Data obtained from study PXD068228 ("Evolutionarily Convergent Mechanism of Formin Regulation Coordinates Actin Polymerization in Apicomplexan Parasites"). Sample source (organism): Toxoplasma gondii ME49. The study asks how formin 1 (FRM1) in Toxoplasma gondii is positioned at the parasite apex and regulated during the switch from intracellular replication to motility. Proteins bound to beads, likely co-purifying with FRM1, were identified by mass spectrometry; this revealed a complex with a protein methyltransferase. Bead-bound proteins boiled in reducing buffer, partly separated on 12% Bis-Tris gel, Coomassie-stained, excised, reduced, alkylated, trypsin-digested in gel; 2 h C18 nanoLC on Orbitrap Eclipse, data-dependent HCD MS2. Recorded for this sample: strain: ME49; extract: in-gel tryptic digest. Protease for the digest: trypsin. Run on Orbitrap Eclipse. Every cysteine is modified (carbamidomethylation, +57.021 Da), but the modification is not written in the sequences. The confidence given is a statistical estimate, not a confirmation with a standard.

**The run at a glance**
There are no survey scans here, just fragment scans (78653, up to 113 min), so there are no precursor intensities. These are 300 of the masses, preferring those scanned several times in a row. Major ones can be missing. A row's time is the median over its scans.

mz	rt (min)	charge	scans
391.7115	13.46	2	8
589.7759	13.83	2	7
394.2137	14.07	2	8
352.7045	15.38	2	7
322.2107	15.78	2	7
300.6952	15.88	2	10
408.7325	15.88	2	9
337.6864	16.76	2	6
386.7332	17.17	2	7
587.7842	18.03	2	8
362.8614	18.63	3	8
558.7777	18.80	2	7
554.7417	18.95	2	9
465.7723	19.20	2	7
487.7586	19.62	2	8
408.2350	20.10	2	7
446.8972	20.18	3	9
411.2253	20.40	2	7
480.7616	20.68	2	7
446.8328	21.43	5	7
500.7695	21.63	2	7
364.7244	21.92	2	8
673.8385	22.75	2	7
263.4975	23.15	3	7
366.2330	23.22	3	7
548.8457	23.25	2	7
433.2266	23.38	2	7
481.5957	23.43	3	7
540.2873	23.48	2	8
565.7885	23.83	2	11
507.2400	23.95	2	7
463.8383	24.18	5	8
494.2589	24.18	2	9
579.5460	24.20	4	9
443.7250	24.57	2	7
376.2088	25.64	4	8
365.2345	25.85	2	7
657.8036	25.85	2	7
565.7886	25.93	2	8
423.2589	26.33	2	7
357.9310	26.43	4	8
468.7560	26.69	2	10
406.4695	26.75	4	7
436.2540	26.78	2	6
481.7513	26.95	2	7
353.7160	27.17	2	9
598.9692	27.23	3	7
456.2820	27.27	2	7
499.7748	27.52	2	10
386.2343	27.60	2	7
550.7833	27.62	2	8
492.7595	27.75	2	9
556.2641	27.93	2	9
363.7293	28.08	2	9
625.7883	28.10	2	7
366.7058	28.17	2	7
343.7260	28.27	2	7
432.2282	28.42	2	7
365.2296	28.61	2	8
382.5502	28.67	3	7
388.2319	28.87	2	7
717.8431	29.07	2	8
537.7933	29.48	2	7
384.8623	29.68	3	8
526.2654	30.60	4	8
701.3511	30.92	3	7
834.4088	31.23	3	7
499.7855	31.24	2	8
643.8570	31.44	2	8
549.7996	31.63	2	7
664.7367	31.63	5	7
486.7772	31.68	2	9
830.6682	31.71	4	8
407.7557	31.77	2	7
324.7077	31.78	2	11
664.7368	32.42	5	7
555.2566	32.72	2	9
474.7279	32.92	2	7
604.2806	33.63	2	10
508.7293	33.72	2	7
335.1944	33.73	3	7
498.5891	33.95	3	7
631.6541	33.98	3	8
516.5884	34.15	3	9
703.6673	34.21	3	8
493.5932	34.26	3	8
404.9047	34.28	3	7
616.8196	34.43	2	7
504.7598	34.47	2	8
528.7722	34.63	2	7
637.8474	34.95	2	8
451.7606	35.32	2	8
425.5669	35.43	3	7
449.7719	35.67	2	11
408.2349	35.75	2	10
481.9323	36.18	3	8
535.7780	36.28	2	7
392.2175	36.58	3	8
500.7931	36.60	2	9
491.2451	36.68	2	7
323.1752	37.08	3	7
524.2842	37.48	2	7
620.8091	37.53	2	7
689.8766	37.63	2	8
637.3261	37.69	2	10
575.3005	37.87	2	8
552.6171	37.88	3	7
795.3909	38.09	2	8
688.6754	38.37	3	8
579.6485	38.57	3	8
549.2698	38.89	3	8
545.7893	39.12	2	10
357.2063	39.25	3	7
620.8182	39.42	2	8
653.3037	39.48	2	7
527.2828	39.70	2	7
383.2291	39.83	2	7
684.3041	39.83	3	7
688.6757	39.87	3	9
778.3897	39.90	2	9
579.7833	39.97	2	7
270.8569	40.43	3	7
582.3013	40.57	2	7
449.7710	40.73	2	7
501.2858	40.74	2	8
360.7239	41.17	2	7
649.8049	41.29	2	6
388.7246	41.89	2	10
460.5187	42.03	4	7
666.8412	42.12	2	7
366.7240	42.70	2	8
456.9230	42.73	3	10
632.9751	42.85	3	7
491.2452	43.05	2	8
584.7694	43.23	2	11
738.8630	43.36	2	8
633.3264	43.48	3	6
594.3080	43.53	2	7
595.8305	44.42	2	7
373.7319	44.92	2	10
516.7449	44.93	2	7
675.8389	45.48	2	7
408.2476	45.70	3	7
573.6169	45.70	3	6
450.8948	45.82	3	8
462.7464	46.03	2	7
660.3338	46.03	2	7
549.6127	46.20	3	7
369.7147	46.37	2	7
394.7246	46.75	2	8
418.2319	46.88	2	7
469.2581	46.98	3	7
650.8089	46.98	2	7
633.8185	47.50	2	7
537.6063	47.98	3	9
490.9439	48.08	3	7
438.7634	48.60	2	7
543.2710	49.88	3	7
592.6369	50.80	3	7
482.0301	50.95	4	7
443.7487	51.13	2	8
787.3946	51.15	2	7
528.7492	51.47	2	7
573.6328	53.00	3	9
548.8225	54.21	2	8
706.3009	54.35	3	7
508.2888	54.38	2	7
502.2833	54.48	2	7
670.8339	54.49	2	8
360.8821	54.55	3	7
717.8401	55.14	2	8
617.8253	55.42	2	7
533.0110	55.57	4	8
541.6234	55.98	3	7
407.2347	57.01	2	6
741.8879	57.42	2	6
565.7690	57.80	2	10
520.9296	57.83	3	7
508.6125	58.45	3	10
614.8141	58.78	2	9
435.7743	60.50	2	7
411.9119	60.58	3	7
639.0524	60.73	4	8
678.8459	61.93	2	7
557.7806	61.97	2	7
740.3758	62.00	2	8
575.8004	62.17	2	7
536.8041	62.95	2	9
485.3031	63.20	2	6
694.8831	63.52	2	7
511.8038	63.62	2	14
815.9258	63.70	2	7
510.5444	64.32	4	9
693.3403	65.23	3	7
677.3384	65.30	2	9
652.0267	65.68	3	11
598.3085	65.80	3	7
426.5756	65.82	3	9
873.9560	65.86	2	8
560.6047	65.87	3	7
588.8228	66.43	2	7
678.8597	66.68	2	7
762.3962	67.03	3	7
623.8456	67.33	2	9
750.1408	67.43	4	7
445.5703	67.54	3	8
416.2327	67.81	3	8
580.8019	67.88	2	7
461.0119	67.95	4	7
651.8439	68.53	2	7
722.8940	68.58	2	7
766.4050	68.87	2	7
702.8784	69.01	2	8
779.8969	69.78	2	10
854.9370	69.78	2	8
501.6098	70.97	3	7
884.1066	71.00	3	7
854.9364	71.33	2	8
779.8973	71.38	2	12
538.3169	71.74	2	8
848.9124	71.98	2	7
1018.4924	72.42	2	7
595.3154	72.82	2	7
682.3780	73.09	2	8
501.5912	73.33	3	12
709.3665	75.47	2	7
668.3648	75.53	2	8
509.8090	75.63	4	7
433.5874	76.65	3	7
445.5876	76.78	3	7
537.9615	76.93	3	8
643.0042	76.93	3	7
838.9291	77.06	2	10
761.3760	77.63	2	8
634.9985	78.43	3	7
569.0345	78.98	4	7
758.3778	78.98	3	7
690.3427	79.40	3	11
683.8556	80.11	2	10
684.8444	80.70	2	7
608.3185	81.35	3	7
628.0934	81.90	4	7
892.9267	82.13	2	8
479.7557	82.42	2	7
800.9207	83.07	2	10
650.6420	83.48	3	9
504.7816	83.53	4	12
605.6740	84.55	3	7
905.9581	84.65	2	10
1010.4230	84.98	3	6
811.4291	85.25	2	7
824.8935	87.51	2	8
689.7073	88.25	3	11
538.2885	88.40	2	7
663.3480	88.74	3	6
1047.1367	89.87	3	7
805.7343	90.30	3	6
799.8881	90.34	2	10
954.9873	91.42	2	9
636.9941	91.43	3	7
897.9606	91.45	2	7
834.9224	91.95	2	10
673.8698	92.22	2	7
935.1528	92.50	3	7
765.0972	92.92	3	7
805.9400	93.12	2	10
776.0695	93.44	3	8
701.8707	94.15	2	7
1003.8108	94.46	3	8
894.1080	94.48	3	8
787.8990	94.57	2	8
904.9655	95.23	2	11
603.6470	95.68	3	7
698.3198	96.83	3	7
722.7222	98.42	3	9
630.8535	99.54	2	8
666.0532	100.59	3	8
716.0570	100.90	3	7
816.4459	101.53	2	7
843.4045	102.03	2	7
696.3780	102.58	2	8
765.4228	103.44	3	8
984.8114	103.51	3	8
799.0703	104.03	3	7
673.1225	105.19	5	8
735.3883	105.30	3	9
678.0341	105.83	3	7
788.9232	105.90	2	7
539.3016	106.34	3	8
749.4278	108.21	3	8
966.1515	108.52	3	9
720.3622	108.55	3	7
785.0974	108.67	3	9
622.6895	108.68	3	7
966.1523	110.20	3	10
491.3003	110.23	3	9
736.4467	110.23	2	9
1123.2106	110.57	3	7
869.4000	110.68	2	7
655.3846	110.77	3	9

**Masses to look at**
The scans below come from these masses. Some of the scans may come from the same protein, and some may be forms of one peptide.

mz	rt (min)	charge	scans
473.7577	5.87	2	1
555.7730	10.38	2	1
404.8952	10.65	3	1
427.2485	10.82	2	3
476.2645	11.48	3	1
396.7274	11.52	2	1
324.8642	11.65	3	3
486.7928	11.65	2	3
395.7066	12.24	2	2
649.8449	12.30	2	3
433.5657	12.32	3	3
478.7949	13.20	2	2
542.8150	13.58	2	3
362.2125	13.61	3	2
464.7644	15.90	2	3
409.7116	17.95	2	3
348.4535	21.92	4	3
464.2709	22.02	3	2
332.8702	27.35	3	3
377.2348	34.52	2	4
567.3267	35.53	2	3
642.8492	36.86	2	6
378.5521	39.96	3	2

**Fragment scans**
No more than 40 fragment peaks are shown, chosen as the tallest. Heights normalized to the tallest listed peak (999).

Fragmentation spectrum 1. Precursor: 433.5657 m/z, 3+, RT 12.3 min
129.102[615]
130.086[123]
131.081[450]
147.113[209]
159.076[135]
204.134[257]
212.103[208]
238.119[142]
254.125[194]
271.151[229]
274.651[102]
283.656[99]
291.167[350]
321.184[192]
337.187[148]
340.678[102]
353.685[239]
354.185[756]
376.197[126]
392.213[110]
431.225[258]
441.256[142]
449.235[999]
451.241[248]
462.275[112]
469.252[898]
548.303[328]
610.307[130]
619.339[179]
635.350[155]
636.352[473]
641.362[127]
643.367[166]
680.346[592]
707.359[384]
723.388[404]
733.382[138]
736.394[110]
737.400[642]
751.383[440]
Match: NRPTPNAVGTSGK (confidence 0.99)
From: Uncharacterized protein (TGME49_263320, A0A125YZ15)
Identified fragments: {"y1-H2O": 129.10, "y1-NH3": 130.09, "GT-CO internal": 131.08, "y1": 147.11, "GT internal": 159.08, "y2": 204.13, "PN internal": 212.10, "b2-NH3": 254.13, "b2": 271.15, "y6^2": 274.65, "b5^2": 283.66, "y3": 291.17, "b6^2": 340.68, "b7^2": 376.20, "y4": 392.21, "y5-H2O": 431.23, "a4": 441.26, "y5": 449.24, "b4-H2O": 451.24, "b4": 469.25, "y6": 548.30, "y7": 619.34, "b6": 680.35, "a7": 723.39, "y8": 733.38, "b7": 751.38}

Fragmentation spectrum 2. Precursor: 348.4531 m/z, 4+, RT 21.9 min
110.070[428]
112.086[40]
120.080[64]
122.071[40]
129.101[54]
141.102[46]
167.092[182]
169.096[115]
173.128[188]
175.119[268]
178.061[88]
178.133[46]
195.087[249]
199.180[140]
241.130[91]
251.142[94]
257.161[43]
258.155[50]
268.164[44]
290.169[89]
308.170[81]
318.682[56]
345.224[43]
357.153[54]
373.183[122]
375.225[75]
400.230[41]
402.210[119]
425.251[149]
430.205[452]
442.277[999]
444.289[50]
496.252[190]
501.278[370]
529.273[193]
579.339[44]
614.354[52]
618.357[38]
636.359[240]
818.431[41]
Match: TRDGVLIGHPAVR (confidence 0.99)
From: Uncharacterized protein (TGME49_263320, A0A125YZ15)
Identified fragments: {"Imm-H": 110.07, "Imm-R-NH3": 112.09, "PA-CO internal": 141.10, "GH-CO internal": 167.09, "PA internal": 169.10, "y1": 175.12, "GH internal": 195.09, "b2-NH3": 241.13, "y2-NH3": 257.16, "b2": 258.16, "PAV internal": 268.16, "y5^2": 290.17, "IGH internal": 308.17, "y6^2": 318.68, "y3": 345.22, "b3": 373.18, "y7^2": 375.23, "a4": 402.21, "y4-NH3": 425.25, "b4": 430.21, "y4": 442.28, "a5": 501.28, "b5": 529.27, "y5": 579.34, "y6": 636.36}

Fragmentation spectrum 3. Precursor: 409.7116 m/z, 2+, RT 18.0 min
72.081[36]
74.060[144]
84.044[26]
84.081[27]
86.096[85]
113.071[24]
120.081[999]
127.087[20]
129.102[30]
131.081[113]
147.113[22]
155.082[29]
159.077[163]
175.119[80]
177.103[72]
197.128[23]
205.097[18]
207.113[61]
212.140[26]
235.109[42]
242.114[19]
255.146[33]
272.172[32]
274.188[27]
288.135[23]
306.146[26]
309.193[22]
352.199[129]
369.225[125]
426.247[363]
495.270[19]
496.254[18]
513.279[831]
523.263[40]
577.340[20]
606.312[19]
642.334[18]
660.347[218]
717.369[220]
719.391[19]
Match: TGFSGPPR (confidence 0.99)
From: Uncharacterized protein (TGME49_263320, A0A125YZ15)
Identified fragments: {"a1": 74.06, "Imm-F": 120.08, "GP-CO internal": 127.09, "a2": 131.08, "GP internal": 155.08, "b2": 159.08, "y1": 175.12, "GF-CO internal": 177.10, "GF internal": 205.10, "FS-CO internal": 207.11, "FS internal": 235.11, "SGP internal": 242.11, "y2-NH3": 255.15, "y2": 272.17, "b3-H2O": 288.14, "b3": 306.15, "y3-NH3": 352.20, "y3": 369.23, "y4": 426.25, "y5-H2O": 495.27, "y5-NH3": 496.25, "y5": 513.28, "y6-H2O": 642.33, "y6": 660.35, "y7": 717.37}

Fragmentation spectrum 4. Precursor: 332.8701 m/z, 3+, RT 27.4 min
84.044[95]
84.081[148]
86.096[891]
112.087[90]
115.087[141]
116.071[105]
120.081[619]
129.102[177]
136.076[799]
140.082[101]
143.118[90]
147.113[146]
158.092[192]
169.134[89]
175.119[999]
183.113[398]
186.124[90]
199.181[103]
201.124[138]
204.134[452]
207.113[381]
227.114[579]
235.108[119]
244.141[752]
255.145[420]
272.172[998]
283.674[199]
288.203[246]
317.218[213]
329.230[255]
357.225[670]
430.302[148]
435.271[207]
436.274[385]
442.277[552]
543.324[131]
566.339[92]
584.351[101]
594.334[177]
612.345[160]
Match: SRLPTGLPR (confidence 0.99)
From: Uncharacterized protein (TGME49_263320, A0A125YZ15)
Identified fragments: {"Imm-L/I": 86.10, "Imm-R-NH3": 112.09, "y1-NH3": 158.09, "y1": 175.12, "b2-NH3": 227.11, "b2": 244.14, "y2-NH3": 255.15, "y2": 272.17, "a3": 329.23, "b3": 357.23, "y4": 442.28, "y5": 543.32, "a6": 584.35, "b6-H2O": 594.33, "b6": 612.35}

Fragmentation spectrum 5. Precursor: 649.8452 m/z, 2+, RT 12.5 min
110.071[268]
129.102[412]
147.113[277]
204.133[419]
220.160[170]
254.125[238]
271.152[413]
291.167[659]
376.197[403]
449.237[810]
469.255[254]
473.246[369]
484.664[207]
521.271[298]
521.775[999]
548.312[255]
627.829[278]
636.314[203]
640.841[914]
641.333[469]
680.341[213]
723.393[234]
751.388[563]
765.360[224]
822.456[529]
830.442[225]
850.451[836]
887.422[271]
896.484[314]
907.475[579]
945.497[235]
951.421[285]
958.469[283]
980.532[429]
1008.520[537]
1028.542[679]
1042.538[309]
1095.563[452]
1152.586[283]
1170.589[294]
Same neutral mass as scan 1, in a different charge state and at about the same time. Shared peaks include scan 1's b6, b7, b7^2, y1, y2, y3, y5 and y6.
Match: NRPTPNAVGTSGK (confidence 0.99)
From: Uncharacterized protein (TGME49_263320, A0A125YZ15)
Identified fragments: {"y1-H2O": 129.10, "y1": 147.11, "y2": 204.13, "b2-NH3": 254.13, "b2": 271.15, "y3": 291.17, "b7^2": 376.20, "y5": 449.24, "b4": 469.26, "y6": 548.31, "precursor-H2O^2": 640.84, "precursor-NH3^2": 641.33, "b6": 680.34, "a7": 723.39, "b7": 751.39, "a8": 822.46, "y9": 830.44, "b8": 850.45, "b9": 907.48, "a10": 980.53, "b10": 1008.52, "y11": 1028.54, "b11": 1095.56, "b12": 1152.59}

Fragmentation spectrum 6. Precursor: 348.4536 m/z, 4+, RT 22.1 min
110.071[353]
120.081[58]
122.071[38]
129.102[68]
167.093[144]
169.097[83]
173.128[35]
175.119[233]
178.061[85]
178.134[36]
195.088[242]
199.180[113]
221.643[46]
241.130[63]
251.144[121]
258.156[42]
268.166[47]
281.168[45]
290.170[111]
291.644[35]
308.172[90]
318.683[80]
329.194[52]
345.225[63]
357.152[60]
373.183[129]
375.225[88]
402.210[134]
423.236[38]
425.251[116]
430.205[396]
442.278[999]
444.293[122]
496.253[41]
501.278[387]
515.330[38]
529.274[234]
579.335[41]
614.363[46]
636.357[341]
The same precursor as scan 2 and at about the same time. The peaks in common include that scan's y1, y3, y4, y5, y5^2, y6, y6^2 and y7^2.
Match: TRDGVLIGHPAVR (confidence 0.99)
From: Uncharacterized protein (TGME49_263320, A0A125YZ15)
Identified fragments: {"Imm-H": 110.07, "GH-CO internal": 167.09, "PA internal": 169.10, "y1": 175.12, "GH internal": 195.09, "y4^2": 221.64, "b2-NH3": 241.13, "b2": 258.16, "PAV internal": 268.17, "y5^2": 290.17, "IGH internal": 308.17, "y6^2": 318.68, "y3": 345.23, "b3": 373.18, "y7^2": 375.23, "a4": 402.21, "y4-NH3": 425.25, "b4": 430.21, "y4": 442.28, "a5": 501.28, "b5": 529.27, "y5": 579.34, "y6": 636.36}

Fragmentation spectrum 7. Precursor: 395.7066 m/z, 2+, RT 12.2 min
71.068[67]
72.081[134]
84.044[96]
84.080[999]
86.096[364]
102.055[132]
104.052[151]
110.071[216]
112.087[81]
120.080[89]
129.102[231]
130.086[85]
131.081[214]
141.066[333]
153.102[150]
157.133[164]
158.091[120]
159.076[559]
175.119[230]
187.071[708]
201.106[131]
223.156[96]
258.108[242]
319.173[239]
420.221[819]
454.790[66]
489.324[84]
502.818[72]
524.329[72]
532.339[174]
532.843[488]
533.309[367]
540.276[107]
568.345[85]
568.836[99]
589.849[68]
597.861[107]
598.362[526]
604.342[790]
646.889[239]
Match: GEALTGSR (confidence 0.99)
From: Uncharacterized protein (TGME49_263320, A0A125YZ15)
Identified fragments: {"Imm-E-H2O": 84.04, "Imm-L/I": 86.10, "Imm-E": 102.06, "Imm-R-NH3": 112.09, "y1-NH3": 158.09, "a2": 159.08, "y1": 175.12, "b2": 187.07, "b3": 258.11, "y3": 319.17, "y4": 420.22, "y5": 533.31, "y6": 604.34}

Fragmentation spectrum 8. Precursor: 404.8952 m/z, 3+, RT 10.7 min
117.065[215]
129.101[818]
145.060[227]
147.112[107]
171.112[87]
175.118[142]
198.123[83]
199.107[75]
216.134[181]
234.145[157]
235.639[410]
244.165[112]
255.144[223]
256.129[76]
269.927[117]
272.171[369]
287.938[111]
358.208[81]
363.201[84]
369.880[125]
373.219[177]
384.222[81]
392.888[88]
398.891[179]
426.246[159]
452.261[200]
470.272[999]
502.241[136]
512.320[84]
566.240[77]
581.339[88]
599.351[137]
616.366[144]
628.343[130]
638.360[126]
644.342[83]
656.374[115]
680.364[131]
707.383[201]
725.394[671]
Match: SGSKKPGTPTPR (confidence 0.99)
From: Uncharacterized protein (TGME49_263320, A0A125YZ15)
Identified fragments: {"a2": 117.07, "b2": 145.06, "TP-CO internal": 171.11, "y1": 175.12, "SK-H2O internal": 198.12, "TP internal": 199.11, "SK internal": 216.13, "y4^2": 235.64, "y2-NH3": 255.14, "PGT internal": 256.13, "y2": 272.17, "y7^2": 363.20, "y3": 373.22, "KPGT internal": 384.22, "precursor-H2O^3": 398.89, "y4-H2O": 452.26, "y4": 470.27, "y6": 628.34, "y7-H2O": 707.38, "y7": 725.39}

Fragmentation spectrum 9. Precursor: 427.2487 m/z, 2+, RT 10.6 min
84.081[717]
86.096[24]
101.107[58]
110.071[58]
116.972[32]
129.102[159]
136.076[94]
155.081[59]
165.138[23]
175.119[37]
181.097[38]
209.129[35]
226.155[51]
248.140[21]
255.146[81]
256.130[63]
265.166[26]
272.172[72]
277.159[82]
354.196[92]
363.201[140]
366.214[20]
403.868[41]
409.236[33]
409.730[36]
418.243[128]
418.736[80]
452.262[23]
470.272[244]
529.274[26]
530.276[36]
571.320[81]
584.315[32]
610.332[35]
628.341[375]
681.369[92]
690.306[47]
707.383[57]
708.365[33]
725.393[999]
Against scan 8, this peptide measures about 359.18 Da lighter. Shared peaks include that scan's y1, y2, y4, y6, y7 and y7^2.
Match: KPGTPTPR (confidence 0.99)
From: Uncharacterized protein (TGME49_263320, A0A125YZ15)
Identified fragments: {"Imm-K-NH3": 84.08, "a1": 101.11, "PG internal": 155.08, "y1": 175.12, "b2-NH3": 209.13, "b2": 226.16, "y2-NH3": 255.15, "PGT internal": 256.13, "b3-H2O": 265.17, "y2": 272.17, "y5-H2O^2": 277.16, "y7-H2O^2": 354.20, "y7^2": 363.20, "b4-H2O": 366.21, "precursor-H2O^2": 418.24, "precursor-NH3^2": 418.74, "y4-H2O": 452.26, "y4": 470.27, "y5": 571.32, "y6-H2O": 610.33, "y6": 628.34, "y7-H2O": 707.38, "y7-NH3": 708.37, "y7": 725.39}

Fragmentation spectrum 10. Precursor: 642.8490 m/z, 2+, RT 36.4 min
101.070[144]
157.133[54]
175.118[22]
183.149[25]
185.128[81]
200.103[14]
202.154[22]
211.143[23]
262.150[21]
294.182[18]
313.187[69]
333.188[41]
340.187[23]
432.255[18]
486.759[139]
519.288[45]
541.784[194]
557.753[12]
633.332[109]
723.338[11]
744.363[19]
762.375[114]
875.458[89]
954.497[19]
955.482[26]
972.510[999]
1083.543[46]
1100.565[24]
Match: LAQPLENSVASR (confidence 0.99)
From: Uncharacterized protein (TGME49_263320, A0A125YZ15)
Identified fragments: {"Imm-Q": 101.07, "a2": 157.13, "y1": 175.12, "PL-CO internal": 183.15, "b2": 185.13, "AQ internal": 200.10, "PL internal": 211.14, "y2": 262.15, "b3": 313.19, "y3": 333.19, "PLE internal": 340.19, "y4": 432.26, "y9^2": 486.76, "y5": 519.29, "y10-H2O^2": 541.78, "y6": 633.33, "y7-H2O": 744.36, "y7": 762.38, "y8": 875.46, "y9-H2O": 954.50, "y9-NH3": 955.48, "y9": 972.51, "y10-NH3": 1083.54, "y10": 1100.57}

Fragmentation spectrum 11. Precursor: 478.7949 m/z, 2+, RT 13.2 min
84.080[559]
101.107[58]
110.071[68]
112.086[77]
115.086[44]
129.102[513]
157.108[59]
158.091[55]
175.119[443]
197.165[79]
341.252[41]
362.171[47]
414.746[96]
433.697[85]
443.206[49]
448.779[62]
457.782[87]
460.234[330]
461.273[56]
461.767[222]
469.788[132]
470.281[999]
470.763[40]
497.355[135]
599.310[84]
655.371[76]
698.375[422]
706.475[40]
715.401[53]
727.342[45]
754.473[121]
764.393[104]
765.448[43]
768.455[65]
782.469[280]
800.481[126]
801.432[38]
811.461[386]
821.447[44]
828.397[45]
Match: KLVRPGMR (confidence 0.99)
From: Uncharacterized protein (TGME49_263320, A0A125YZ15)
Identified fragments: {"Imm-K-NH3": 84.08, "a1": 101.11, "Imm-R-NH3": 112.09, "y1-H2O": 157.11, "y1-NH3": 158.09, "y1": 175.12, "b3": 341.25, "y7^2": 414.75, "y4-NH3": 443.21, "y4": 460.23, "precursor-H2O^2": 469.79, "precursor-NH3^2": 470.28, "b4": 497.36, "y5-NH3": 599.31, "y6-NH3": 698.38, "y6": 715.40, "a7": 754.47, "b7-NH3": 765.45, "b7": 782.47, "y7-NH3": 811.46}

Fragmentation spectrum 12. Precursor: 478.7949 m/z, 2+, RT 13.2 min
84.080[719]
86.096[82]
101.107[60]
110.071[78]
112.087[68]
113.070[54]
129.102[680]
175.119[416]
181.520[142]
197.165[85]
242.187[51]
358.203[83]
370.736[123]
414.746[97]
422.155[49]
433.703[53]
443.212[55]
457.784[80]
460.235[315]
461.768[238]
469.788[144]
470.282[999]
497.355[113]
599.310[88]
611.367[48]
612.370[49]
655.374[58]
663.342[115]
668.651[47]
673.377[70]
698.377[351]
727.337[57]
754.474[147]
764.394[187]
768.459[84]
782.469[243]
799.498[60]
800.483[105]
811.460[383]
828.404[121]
The same precursor as scan 11 and at about the same time. The peaks in common include scan 11's b4, b7, y1, y4 and y7^2.
Match: KLVRPGMR (confidence 0.95)
From: Uncharacterized protein (TGME49_263320, A0A125YZ15)
Identified fragments: {"Imm-K-NH3": 84.08, "Imm-L/I": 86.10, "a1": 101.11, "Imm-R-NH3": 112.09, "y1": 175.12, "b2": 242.19, "y6^2": 358.20, "y7^2": 414.75, "y4": 460.24, "precursor-H2O^2": 469.79, "precursor-NH3^2": 470.28, "b4": 497.36, "y5-NH3": 599.31, "y6-NH3": 698.38, "a7": 754.47, "b7": 782.47, "y7-NH3": 811.46}

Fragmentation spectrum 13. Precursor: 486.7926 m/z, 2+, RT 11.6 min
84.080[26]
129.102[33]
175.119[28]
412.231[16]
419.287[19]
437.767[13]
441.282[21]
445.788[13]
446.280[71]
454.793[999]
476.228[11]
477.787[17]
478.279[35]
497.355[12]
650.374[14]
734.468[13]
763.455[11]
Against scan 11, the neutral mass is about 16.00 Da heavier. Shared peaks include scan 11's b4 and y1. Moved by the same mass: scan 11's y4 to 476.23.
Match: KLVRPGM(+15.99)R (confidence 0.90)
From: Uncharacterized protein (TGME49_263320, A0A125YZ15)
Identified fragments: {"Imm-K-NH3": 84.08, "y1": 175.12, "y4-CH4SO": 412.23, "precursor-CH4SO^2": 454.79, "y4": 476.23, "precursor-H2O^2": 477.79, "precursor-NH3^2": 478.28, "b4": 497.36, "b7-CH4SO": 734.47}

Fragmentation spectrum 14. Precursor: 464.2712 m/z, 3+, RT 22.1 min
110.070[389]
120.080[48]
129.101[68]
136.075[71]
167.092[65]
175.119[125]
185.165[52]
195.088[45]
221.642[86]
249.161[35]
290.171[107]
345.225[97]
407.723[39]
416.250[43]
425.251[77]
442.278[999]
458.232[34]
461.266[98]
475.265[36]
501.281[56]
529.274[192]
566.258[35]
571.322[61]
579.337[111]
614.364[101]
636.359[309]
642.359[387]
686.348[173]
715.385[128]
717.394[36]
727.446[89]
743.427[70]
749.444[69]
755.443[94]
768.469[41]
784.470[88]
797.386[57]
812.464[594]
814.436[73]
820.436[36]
The same neutral mass as scan 6, in a different charge state and at about the same time. Shared peaks include that scan's b5, y1, y3, y4, y4^2, y5, y5^2 and y6.
Match: TRDGVLIGHPAVR (confidence 0.99)
From: Uncharacterized protein (TGME49_263320, A0A125YZ15)
Identified fragments: {"Imm-H": 110.07, "GH-CO internal": 167.09, "y1": 175.12, "GH internal": 195.09, "y4^2": 221.64, "y5^2": 290.17, "y3": 345.23, "y4-NH3": 425.25, "y4": 442.28, "b9^2": 475.27, "a5": 501.28, "b5": 529.27, "y5": 579.34, "a6": 614.36, "y6": 636.36, "b6": 642.36, "a7": 727.45, "y7": 749.44, "b7": 755.44, "a8": 784.47, "b8": 812.46}

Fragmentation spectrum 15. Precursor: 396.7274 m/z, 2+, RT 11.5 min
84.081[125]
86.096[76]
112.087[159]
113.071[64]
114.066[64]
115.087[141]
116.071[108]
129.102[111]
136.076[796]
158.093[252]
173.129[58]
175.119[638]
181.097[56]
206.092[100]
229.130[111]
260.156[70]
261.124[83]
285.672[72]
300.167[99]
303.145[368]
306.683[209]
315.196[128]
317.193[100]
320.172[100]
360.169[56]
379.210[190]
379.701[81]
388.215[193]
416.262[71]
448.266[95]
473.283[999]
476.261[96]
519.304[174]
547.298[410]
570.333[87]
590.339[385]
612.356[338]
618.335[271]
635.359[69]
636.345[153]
Match: YRGVAAR (confidence 0.99)
From: Uncharacterized protein (TGME49_263320, A0A125YZ15)
Identified fragments: {"Imm-R-NH3": 112.09, "Imm-Y": 136.08, "y1-NH3": 158.09, "y1": 175.12, "y2-NH3": 229.13, "y3-NH3": 300.17, "b2-NH3": 303.15, "y6-NH3^2": 306.68, "y6^2": 315.20, "y3": 317.19, "b2": 320.17, "b3-NH3": 360.17, "precursor-NH3^2": 388.22, "y4": 416.26, "a4": 448.27, "y5": 473.28, "b4": 476.26, "a5": 519.30, "b5": 547.30, "a6": 590.34, "y6-NH3": 612.36, "b6": 618.34}

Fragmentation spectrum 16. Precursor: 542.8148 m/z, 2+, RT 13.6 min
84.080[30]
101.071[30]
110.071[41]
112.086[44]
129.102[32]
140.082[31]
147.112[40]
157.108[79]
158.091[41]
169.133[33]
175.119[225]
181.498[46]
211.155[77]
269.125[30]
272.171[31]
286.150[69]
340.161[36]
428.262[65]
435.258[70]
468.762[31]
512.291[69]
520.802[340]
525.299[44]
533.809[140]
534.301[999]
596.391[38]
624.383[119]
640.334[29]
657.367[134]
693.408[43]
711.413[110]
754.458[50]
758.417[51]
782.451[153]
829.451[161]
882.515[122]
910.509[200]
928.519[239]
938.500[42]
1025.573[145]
Match: RVATPVSAQR (confidence 0.99)
From: Uncharacterized protein (TGME49_263320, A0A125YZ15)
Identified fragments: {"Imm-Q": 101.07, "Imm-R-NH3": 112.09, "y1-H2O": 157.11, "y1-NH3": 158.09, "y1": 175.12, "y2-NH3": 286.15, "b4": 428.26, "precursor-H2O^2": 533.81, "precursor-NH3^2": 534.30, "a6": 596.39, "b6": 624.38, "y6": 657.37, "b7-H2O": 693.41, "b7": 711.41, "a8": 754.46, "y7": 758.42, "b8": 782.45, "y8": 829.45, "a9": 882.52, "b9": 910.51, "y9": 928.52}

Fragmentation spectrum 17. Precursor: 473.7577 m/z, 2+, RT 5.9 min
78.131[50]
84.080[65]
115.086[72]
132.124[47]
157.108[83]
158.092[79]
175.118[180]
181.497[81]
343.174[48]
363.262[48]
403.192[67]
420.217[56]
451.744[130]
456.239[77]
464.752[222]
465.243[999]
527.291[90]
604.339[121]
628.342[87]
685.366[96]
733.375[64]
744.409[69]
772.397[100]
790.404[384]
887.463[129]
Relative to scan 7, this peptide measures about 156.10 Da heavier. The peaks in common include scan 7's y1, y4 and y6. Moved by the same mass: that scan's b2 to 343.17 (b3 here).
Match: RGEALTGSR (confidence 0.99)
From: Uncharacterized protein (TGME49_263320, A0A125YZ15)
Identified fragments: {"y1-H2O": 157.11, "y1-NH3": 158.09, "y1": 175.12, "b3": 343.17, "y4-NH3": 403.19, "y4": 420.22, "precursor-H2O^2": 464.75, "precursor-NH3^2": 465.24, "b5": 527.29, "y6": 604.34, "b6": 628.34, "b7": 685.37, "y7": 733.38, "b8": 772.40, "y8": 790.40}

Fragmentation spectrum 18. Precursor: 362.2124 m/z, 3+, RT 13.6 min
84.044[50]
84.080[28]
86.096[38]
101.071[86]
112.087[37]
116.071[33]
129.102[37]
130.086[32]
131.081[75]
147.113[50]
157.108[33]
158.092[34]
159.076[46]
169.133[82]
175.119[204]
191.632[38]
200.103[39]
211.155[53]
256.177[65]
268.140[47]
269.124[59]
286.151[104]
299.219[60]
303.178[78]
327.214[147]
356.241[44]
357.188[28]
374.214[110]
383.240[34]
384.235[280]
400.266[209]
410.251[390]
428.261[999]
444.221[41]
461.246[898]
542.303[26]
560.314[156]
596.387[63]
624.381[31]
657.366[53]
Same neutral mass as scan 16, in a different charge state and at about the same time. Shared peaks include that scan's b4, b6, y1 and y6.
Match: RVATPVSAQR (confidence 0.99)
From: Uncharacterized protein (TGME49_263320, A0A125YZ15)
Identified fragments: {"Imm-Q-NH3": 84.04, "Imm-Q": 101.07, "Imm-R-NH3": 112.09, "SA-CO internal": 131.08, "y1-H2O": 157.11, "y1-NH3": 158.09, "SA internal": 159.08, "y1": 175.12, "AQ internal": 200.10, "b2": 256.18, "y2-NH3": 286.15, "a3": 299.22, "y2": 303.18, "b3": 327.21, "y3-NH3": 357.19, "y3": 374.21, "a4": 400.27, "b4-H2O": 410.25, "b4": 428.26, "y4-NH3": 444.22, "y4": 461.25, "y5-H2O": 542.30, "y5": 560.31, "a6": 596.39, "b6": 624.38, "y6": 657.37}

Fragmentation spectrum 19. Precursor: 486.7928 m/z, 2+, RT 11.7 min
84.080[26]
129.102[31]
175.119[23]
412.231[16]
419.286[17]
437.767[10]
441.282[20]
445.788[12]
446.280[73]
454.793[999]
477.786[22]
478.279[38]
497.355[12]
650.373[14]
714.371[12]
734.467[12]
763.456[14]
Match: KLVRPGM(+15.99)R (confidence 0.90)
From: Uncharacterized protein (TGME49_263320, A0A125YZ15)
Identified fragments: {"Imm-K-NH3": 84.08, "y1": 175.12, "y4-CH4SO": 412.23, "precursor-CH4SO^2": 454.79, "precursor-H2O^2": 477.79, "precursor-NH3^2": 478.28, "b4": 497.36, "y6-NH3": 714.37, "b7-CH4SO": 734.47}

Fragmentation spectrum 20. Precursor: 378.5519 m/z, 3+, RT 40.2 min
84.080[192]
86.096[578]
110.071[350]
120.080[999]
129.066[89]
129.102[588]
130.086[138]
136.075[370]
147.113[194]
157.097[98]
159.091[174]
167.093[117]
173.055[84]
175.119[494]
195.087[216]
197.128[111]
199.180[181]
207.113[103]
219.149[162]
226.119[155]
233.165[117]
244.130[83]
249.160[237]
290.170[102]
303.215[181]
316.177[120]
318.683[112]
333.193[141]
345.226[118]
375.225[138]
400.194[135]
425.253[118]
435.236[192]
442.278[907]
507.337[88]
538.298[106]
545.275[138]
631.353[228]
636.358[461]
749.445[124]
Relative to scan 2, this peptide measures about 257.15 Da lighter. Shared peaks include that scan's y1, y3, y4, y5^2, y6, y6^2 and y7^2. Shifted by that mass: scan 2's b4 to 173.06 (b2 here).
Match: DGVLIGHPAVR (confidence 0.99)
From: Uncharacterized protein (TGME49_263320, A0A125YZ15)
Identified fragments: {"Imm-L/I": 86.10, "Imm-H": 110.07, "b2": 173.06, "y1": 175.12, "a3": 244.13, "y5^2": 290.17, "y6^2": 318.68, "y3": 345.23, "y7^2": 375.23, "y4-NH3": 425.25, "y4": 442.28, "y6": 636.36, "y7": 749.45}

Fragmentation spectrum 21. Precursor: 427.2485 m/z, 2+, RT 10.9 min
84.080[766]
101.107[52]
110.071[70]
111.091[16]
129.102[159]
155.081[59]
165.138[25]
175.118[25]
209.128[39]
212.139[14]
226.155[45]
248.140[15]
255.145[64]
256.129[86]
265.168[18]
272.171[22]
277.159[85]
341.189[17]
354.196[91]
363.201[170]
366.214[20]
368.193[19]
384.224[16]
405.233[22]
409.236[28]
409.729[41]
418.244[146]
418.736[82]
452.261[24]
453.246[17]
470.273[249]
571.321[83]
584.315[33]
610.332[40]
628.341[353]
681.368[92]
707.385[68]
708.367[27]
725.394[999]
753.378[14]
Same precursor as scan 9 and at about the same time. The peaks in common include that scan's b2, y1, y2, y4, y5, y6, y7 and y7^2.
Match: KPGTPTPR (confidence 0.99)
From: Uncharacterized protein (TGME49_263320, A0A125YZ15)
Identified fragments: {"Imm-K-NH3": 84.08, "a1": 101.11, "PG internal": 155.08, "y1": 175.12, "b2-NH3": 209.13, "b2": 226.16, "y2-NH3": 255.15, "PGT internal": 256.13, "b3-H2O": 265.17, "y2": 272.17, "y5-H2O^2": 277.16, "y7-H2O^2": 354.20, "y7^2": 363.20, "b4-H2O": 366.21, "b4": 384.22, "precursor-H2O^2": 418.24, "precursor-NH3^2": 418.74, "y4-H2O": 452.26, "y4-NH3": 453.25, "y4": 470.27, "y5": 571.32, "y6-H2O": 610.33, "y6": 628.34, "y7-H2O": 707.39, "y7-NH3": 708.37, "y7": 725.39}

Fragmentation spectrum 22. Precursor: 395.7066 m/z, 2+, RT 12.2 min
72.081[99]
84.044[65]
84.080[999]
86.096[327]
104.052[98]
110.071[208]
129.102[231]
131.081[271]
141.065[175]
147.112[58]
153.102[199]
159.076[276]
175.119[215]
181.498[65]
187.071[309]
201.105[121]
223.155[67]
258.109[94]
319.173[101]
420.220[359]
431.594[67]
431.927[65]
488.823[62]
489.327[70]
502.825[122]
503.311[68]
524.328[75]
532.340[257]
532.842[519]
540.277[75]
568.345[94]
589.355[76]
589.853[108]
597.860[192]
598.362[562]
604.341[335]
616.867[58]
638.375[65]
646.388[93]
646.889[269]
The same precursor as scan 7 and at about the same time. Shared peaks include scan 7's b2, b3, y1, y3, y4 and y6.
Match: GEALTGSR (confidence 0.99)
From: Uncharacterized protein (TGME49_263320, A0A125YZ15)
Identified fragments: {"Imm-E-H2O": 84.04, "Imm-L/I": 86.10, "a2": 159.08, "y1": 175.12, "b2": 187.07, "b3": 258.11, "y3": 319.17, "y4": 420.22, "y6": 604.34}

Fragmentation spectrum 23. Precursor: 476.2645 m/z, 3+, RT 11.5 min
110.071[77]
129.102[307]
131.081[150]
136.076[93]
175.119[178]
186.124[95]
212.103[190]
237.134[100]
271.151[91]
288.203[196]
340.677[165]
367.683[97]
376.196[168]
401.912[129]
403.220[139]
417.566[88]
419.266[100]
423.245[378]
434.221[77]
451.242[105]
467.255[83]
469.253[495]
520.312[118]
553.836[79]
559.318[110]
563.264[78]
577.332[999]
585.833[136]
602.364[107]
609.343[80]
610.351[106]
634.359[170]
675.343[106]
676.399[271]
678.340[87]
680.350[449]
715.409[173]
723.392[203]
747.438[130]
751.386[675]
Against scan 5, the neutral mass is about 128.10 Da heavier. The peaks in common include that scan's b2, b4, b6, b7 and b7^2. Shifted by that mass: that scan's y3 to 419.27 (y4 here), y5 to 577.33 (y6 here), y6 to 676.40 (y7 here).
Match: NRPTPNAVGTSGKK (confidence 0.99)
From: Uncharacterized protein (TGME49_263320, A0A125YZ15)
Identified fragments: {"y1-H2O": 129.10, "GK internal": 186.12, "PN internal": 212.10, "b2": 271.15, "b6^2": 340.68, "b7-NH3^2": 367.68, "b7^2": 376.20, "y4": 419.27, "b4-H2O": 451.24, "b4": 469.25, "y5": 520.31, "y6-H2O": 559.32, "y6": 577.33, "y7": 676.40, "b6": 680.35, "a7": 723.39, "y8": 747.44, "b7": 751.39}

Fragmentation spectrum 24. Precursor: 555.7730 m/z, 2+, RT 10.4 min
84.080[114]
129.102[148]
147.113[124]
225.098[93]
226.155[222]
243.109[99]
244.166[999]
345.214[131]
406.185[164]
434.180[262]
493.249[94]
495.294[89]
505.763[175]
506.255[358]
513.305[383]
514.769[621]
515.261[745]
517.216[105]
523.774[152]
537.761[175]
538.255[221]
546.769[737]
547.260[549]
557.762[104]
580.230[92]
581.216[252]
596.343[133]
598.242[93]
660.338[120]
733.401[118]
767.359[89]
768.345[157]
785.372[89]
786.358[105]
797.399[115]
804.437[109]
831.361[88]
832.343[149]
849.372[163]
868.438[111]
Match: QNAHM(+15.99)PATPK (confidence 0.99)
From: Uncharacterized protein (TGME49_263320, A0A125YZ15)
Identified fragments: {"Imm-K-NH3": 84.08, "y1-H2O": 129.10, "y1": 147.11, "b2-H2O": 225.10, "y2-H2O": 226.16, "b2": 243.11, "y2": 244.17, "y3": 345.21, "b4-NH3": 434.18, "y5-H2O": 495.29, "y5": 513.31, "precursor-CH4SO^2": 523.77, "precursor-H2O^2": 546.77, "precursor-NH3^2": 547.26, "b5-H2O": 580.23, "b5-NH3": 581.22, "y6-CH4SO": 596.34, "b5": 598.24, "y6": 660.34, "y7-CH4SO": 733.40, "y7": 797.40, "y8-CH4SO": 804.44, "b8-H2O": 849.37, "y8": 868.44}

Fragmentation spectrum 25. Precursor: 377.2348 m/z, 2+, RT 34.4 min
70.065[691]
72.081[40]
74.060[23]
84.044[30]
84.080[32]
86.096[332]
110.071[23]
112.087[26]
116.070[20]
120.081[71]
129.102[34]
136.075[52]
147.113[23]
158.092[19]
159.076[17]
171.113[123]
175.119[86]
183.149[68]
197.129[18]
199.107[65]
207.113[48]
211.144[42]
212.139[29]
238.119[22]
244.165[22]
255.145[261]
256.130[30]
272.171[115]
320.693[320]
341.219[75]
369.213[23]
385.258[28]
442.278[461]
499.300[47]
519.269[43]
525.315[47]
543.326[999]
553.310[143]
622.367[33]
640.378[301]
Relative to scan 4, the neutral mass is about 243.13 Da lighter. Shared peaks include scan 4's y1, y2, y4 and y5. Shifted by that mass: that scan's b6 to 369.21 (b4 here).
Match: LPTGLPR (confidence 0.99)
From: Uncharacterized protein (TGME49_263320, A0A125YZ15)
Identified fragments: {"Imm-P": 70.07, "Imm-T": 74.06, "Imm-L/I": 86.10, "Imm-R-NH3": 112.09, "y1-NH3": 158.09, "TG internal": 159.08, "GL internal": 171.11, "y1": 175.12, "a2": 183.15, "PT internal": 199.11, "b2": 211.14, "PTG-H2O internal": 238.12, "y2-NH3": 255.15, "PTG internal": 256.13, "y2": 272.17, "y6^2": 320.69, "a4": 341.22, "b4": 369.21, "y3": 385.26, "y4": 442.28, "y5-H2O": 525.32, "y5": 543.33, "y6-H2O": 622.37, "y6": 640.38}

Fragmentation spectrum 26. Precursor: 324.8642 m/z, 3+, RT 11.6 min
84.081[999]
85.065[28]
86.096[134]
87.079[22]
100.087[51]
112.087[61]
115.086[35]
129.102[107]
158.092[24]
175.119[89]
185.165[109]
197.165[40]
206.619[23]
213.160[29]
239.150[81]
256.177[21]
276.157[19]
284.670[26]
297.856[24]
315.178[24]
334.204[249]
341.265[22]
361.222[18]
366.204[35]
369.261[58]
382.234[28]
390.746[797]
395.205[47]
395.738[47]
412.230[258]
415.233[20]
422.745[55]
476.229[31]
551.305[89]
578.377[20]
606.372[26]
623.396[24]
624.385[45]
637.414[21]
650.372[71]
Compared with scan 11, this peptide measures about 16.00 Da heavier. Shared peaks include that scan's y1. Shifted by that mass, divided by the ion's charge: that scan's y4 to 476.23, y7^2 to 422.75.
Match: KLVRPGM(+15.99)R (confidence 0.90)
From: Uncharacterized protein (TGME49_263320, A0A125YZ15)
Identified fragments: {"Imm-K-NH3": 84.08, "Imm-L/I": 86.10, "Imm-R-NH3": 112.09, "y1-NH3": 158.09, "y1": 175.12, "y3-CH4SO": 315.18, "y6-CH4SO^2": 334.20, "y6^2": 366.20, "y7-CH4SO^2": 390.75, "y4-CH4SO": 412.23, "y7^2": 422.75, "y4": 476.23}

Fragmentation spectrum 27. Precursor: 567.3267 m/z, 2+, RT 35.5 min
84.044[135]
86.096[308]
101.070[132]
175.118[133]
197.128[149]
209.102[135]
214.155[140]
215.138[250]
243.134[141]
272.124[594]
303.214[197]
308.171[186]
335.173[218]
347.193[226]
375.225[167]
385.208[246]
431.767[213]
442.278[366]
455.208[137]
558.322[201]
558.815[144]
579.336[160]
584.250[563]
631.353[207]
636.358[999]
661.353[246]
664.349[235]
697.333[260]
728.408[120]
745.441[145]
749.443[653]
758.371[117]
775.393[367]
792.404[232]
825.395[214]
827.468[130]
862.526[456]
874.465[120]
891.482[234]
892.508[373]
The same neutral mass as scan 20, in a different charge state, but 5 min earlier. Shared peaks include scan 20's y1, y4, y6, y7 and y7^2.
Match: DGVLIGHPAVR (confidence 0.99)
From: Uncharacterized protein (TGME49_263320, A0A125YZ15)
Identified fragments: {"Imm-L/I": 86.10, "y1": 175.12, "b3": 272.12, "y7^2": 375.23, "b4": 385.21, "y8^2": 431.77, "y4": 442.28, "precursor-H2O^2": 558.32, "precursor-NH3^2": 558.82, "y5": 579.34, "y6": 636.36, "y7": 749.44, "y8": 862.53}
Probably mixed in: AHVM(+15.99)EIQVNGGSIAEK/3 at m/z 566.95, with b2 209.10, b3 308.17, y3 347.19, b4 455.21, b5 584.25, y7 661.35, b6 697.33, y8 775.39, b7 825.40, y9 874.47

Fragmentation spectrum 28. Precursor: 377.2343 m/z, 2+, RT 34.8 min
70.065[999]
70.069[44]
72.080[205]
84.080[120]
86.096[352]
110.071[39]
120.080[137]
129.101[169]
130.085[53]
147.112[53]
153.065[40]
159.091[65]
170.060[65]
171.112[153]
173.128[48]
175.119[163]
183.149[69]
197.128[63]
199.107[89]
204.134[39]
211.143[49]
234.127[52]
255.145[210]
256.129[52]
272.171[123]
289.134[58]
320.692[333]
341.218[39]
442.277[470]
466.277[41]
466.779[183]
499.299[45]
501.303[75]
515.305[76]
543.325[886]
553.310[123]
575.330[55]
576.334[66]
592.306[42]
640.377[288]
The same precursor as scan 25 and at about the same time. Recurring here: that scan's b2, y1, y2, y4, y5, y6 and y6^2.
Match: LPTGLPR (confidence 0.99)
From: Uncharacterized protein (TGME49_263320, A0A125YZ15)
Identified fragments: {"Imm-P": 70.07, "Imm-L/I": 86.10, "GL internal": 171.11, "y1": 175.12, "a2": 183.15, "PT internal": 199.11, "b2": 211.14, "y2-NH3": 255.15, "PTG internal": 256.13, "y2": 272.17, "y6^2": 320.69, "y4": 442.28, "y5": 543.33, "y6": 640.38}

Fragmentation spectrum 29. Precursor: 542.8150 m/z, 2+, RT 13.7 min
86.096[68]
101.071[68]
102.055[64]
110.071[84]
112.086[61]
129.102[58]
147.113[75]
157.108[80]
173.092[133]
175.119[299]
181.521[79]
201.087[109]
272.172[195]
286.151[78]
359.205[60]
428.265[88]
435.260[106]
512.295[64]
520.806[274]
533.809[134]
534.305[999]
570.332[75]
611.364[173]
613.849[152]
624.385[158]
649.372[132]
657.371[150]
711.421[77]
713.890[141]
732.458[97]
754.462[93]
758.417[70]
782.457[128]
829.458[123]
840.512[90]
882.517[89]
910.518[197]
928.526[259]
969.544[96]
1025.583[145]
The same neutral mass as scan 18, in a different charge state and at about the same time. The peaks in common include that scan's b4, b6, y1 and y6.
Match: RVATPVSAQR (confidence 0.99)
From: Uncharacterized protein (TGME49_263320, A0A125YZ15)
Identified fragments: {"Imm-Q": 101.07, "Imm-R-NH3": 112.09, "y1-H2O": 157.11, "AT internal": 173.09, "y1": 175.12, "y2-NH3": 286.15, "b4": 428.27, "precursor-H2O^2": 533.81, "precursor-NH3^2": 534.31, "b6": 624.39, "y6": 657.37, "b7": 711.42, "a8": 754.46, "y7": 758.42, "b8": 782.46, "y8": 829.46, "a9": 882.52, "b9": 910.52, "y9": 928.53}

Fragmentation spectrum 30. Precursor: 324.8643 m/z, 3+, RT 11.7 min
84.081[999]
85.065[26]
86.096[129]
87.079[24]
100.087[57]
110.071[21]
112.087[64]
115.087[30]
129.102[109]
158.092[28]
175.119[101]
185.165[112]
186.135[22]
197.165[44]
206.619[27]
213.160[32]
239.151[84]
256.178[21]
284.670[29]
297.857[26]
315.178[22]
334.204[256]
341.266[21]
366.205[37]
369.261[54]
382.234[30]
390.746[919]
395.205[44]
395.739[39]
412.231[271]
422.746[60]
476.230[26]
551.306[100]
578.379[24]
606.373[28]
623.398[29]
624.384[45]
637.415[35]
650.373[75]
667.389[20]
Same precursor as scan 26 and at about the same time. The peaks in common include that scan's y1, y4, y6^2 and y7^2.
Match: KLVRPGM(+15.99)R (confidence 0.90)
From: Uncharacterized protein (TGME49_263320, A0A125YZ15)
Identified fragments: {"Imm-K-NH3": 84.08, "Imm-L/I": 86.10, "Imm-R-NH3": 112.09, "y1-NH3": 158.09, "y1": 175.12, "y3-CH4SO": 315.18, "y6-CH4SO^2": 334.20, "y6^2": 366.21, "y7-CH4SO^2": 390.75, "y4-CH4SO": 412.23, "y7^2": 422.75, "y4": 476.23}

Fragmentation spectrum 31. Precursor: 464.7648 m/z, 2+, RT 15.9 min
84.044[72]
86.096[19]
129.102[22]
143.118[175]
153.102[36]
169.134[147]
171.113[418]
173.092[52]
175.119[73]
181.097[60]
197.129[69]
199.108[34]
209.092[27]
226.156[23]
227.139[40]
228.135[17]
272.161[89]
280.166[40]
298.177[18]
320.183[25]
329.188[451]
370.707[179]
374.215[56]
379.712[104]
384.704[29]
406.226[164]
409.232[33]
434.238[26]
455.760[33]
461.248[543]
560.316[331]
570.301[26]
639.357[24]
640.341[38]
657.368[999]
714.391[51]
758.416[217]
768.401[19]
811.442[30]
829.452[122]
Against scan 16, this peptide measures about 156.10 Da lighter. Recurring here: scan 16's y1, y6, y7 and y8. Moved by the same mass: that scan's b4 to 272.16 (b3 here).
Match: VATPVSAQR (confidence 0.99)
From: Uncharacterized protein (TGME49_263320, A0A125YZ15)
Identified fragments: {"Imm-Q-NH3": 84.04, "a2": 143.12, "b2-H2O": 153.10, "PV-CO internal": 169.13, "b2": 171.11, "AT internal": 173.09, "y1": 175.12, "TP-H2O internal": 181.10, "PV internal": 197.13, "TP internal": 199.11, "b3": 272.16, "TPV-H2O internal": 280.17, "TPV internal": 298.18, "y6-H2O^2": 320.18, "y6^2": 329.19, "y7-H2O^2": 370.71, "y3": 374.22, "y7^2": 379.71, "y8-H2O^2": 406.23, "precursor-H2O^2": 455.76, "y4": 461.25, "y5": 560.32, "y6-H2O": 639.36, "y6-NH3": 640.34, "y6": 657.37, "y7": 758.42, "y8-H2O": 811.44, "y8": 829.45}

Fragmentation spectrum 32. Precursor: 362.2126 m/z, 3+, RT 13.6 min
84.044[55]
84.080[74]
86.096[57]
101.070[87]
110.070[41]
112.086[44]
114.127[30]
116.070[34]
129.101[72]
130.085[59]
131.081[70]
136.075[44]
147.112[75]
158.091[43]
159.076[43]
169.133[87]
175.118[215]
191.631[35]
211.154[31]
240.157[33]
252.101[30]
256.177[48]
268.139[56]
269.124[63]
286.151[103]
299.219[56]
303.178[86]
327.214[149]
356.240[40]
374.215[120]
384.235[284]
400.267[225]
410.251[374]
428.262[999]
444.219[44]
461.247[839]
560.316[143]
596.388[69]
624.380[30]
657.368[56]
The same neutral mass as scan 29, in a different charge state and at about the same time. The peaks in common include scan 29's b4, b6, y1 and y6.
Match: RVATPVSAQR (confidence 0.99)
From: Uncharacterized protein (TGME49_263320, A0A125YZ15)
Identified fragments: {"Imm-Q-NH3": 84.04, "Imm-Q": 101.07, "Imm-R-NH3": 112.09, "SA-CO internal": 131.08, "y1-NH3": 158.09, "SA internal": 159.08, "y1": 175.12, "b2": 256.18, "y2-NH3": 286.15, "a3": 299.22, "y2": 303.18, "b3": 327.21, "y3": 374.22, "a4": 400.27, "b4-H2O": 410.25, "b4": 428.26, "y4-NH3": 444.22, "y4": 461.25, "y5": 560.32, "a6": 596.39, "b6": 624.38, "y6": 657.37}

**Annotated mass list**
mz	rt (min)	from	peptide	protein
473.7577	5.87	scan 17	RGEALTGSR	Uncharacterized protein (A0A125YZ15)
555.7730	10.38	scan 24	QNAHM(+15.99)PATPK	Uncharacterized protein (A0A125YZ15)
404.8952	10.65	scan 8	SGSKKPGTPTPR	Uncharacterized protein (A0A125YZ15)
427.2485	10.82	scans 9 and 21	KPGTPTPR	Uncharacterized protein (A0A125YZ15)
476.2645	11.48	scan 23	NRPTPNAVGTSGKK	Uncharacterized protein (A0A125YZ15)
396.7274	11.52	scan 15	YRGVAAR	Uncharacterized protein (A0A125YZ15)
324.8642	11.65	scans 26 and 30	KLVRPGM(+15.99)R	Uncharacterized protein (A0A125YZ15)
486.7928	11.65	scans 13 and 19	KLVRPGM(+15.99)R	Uncharacterized protein (A0A125YZ15)
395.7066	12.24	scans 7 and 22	GEALTGSR	Uncharacterized protein (A0A125YZ15)
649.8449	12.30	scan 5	NRPTPNAVGTSGK	Uncharacterized protein (A0A125YZ15)
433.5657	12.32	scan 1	NRPTPNAVGTSGK	Uncharacterized protein (A0A125YZ15)
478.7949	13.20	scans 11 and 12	KLVRPGMR	Uncharacterized protein (A0A125YZ15)
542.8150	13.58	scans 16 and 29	RVATPVSAQR	Uncharacterized protein (A0A125YZ15)
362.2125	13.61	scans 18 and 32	RVATPVSAQR	Uncharacterized protein (A0A125YZ15)
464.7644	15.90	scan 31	VATPVSAQR	Uncharacterized protein (A0A125YZ15)
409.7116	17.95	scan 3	TGFSGPPR	Uncharacterized protein (A0A125YZ15)
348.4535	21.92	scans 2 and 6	TRDGVLIGHPAVR	Uncharacterized protein (A0A125YZ15)
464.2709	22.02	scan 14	TRDGVLIGHPAVR	Uncharacterized protein (A0A125YZ15)
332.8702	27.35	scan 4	SRLPTGLPR	Uncharacterized protein (A0A125YZ15)
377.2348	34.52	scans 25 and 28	LPTGLPR	Uncharacterized protein (A0A125YZ15)
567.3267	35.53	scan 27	DGVLIGHPAVR	Uncharacterized protein (A0A125YZ15)
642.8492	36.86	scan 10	LAQPLENSVASR	Uncharacterized protein (A0A125YZ15)
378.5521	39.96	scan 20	DGVLIGHPAVR	Uncharacterized protein (A0A125YZ15)

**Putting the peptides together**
- Scans 1, 2, 3, 4, 5, 6, 7, 8, 9, 10, 11, 12, 13, 14, 15, 16, 17, 18, 19, 20, 21, 22, 23, 24, 25, 26, 27, 28, 29, 30, 31 and 32: 17 peptides of Uncharacterized protein (TGME49_263320, A0A125YZ15). These scans cover residues 61-69, 90-111, 113-122, 129-140, 145-181 and 183-204 of its 403 residues.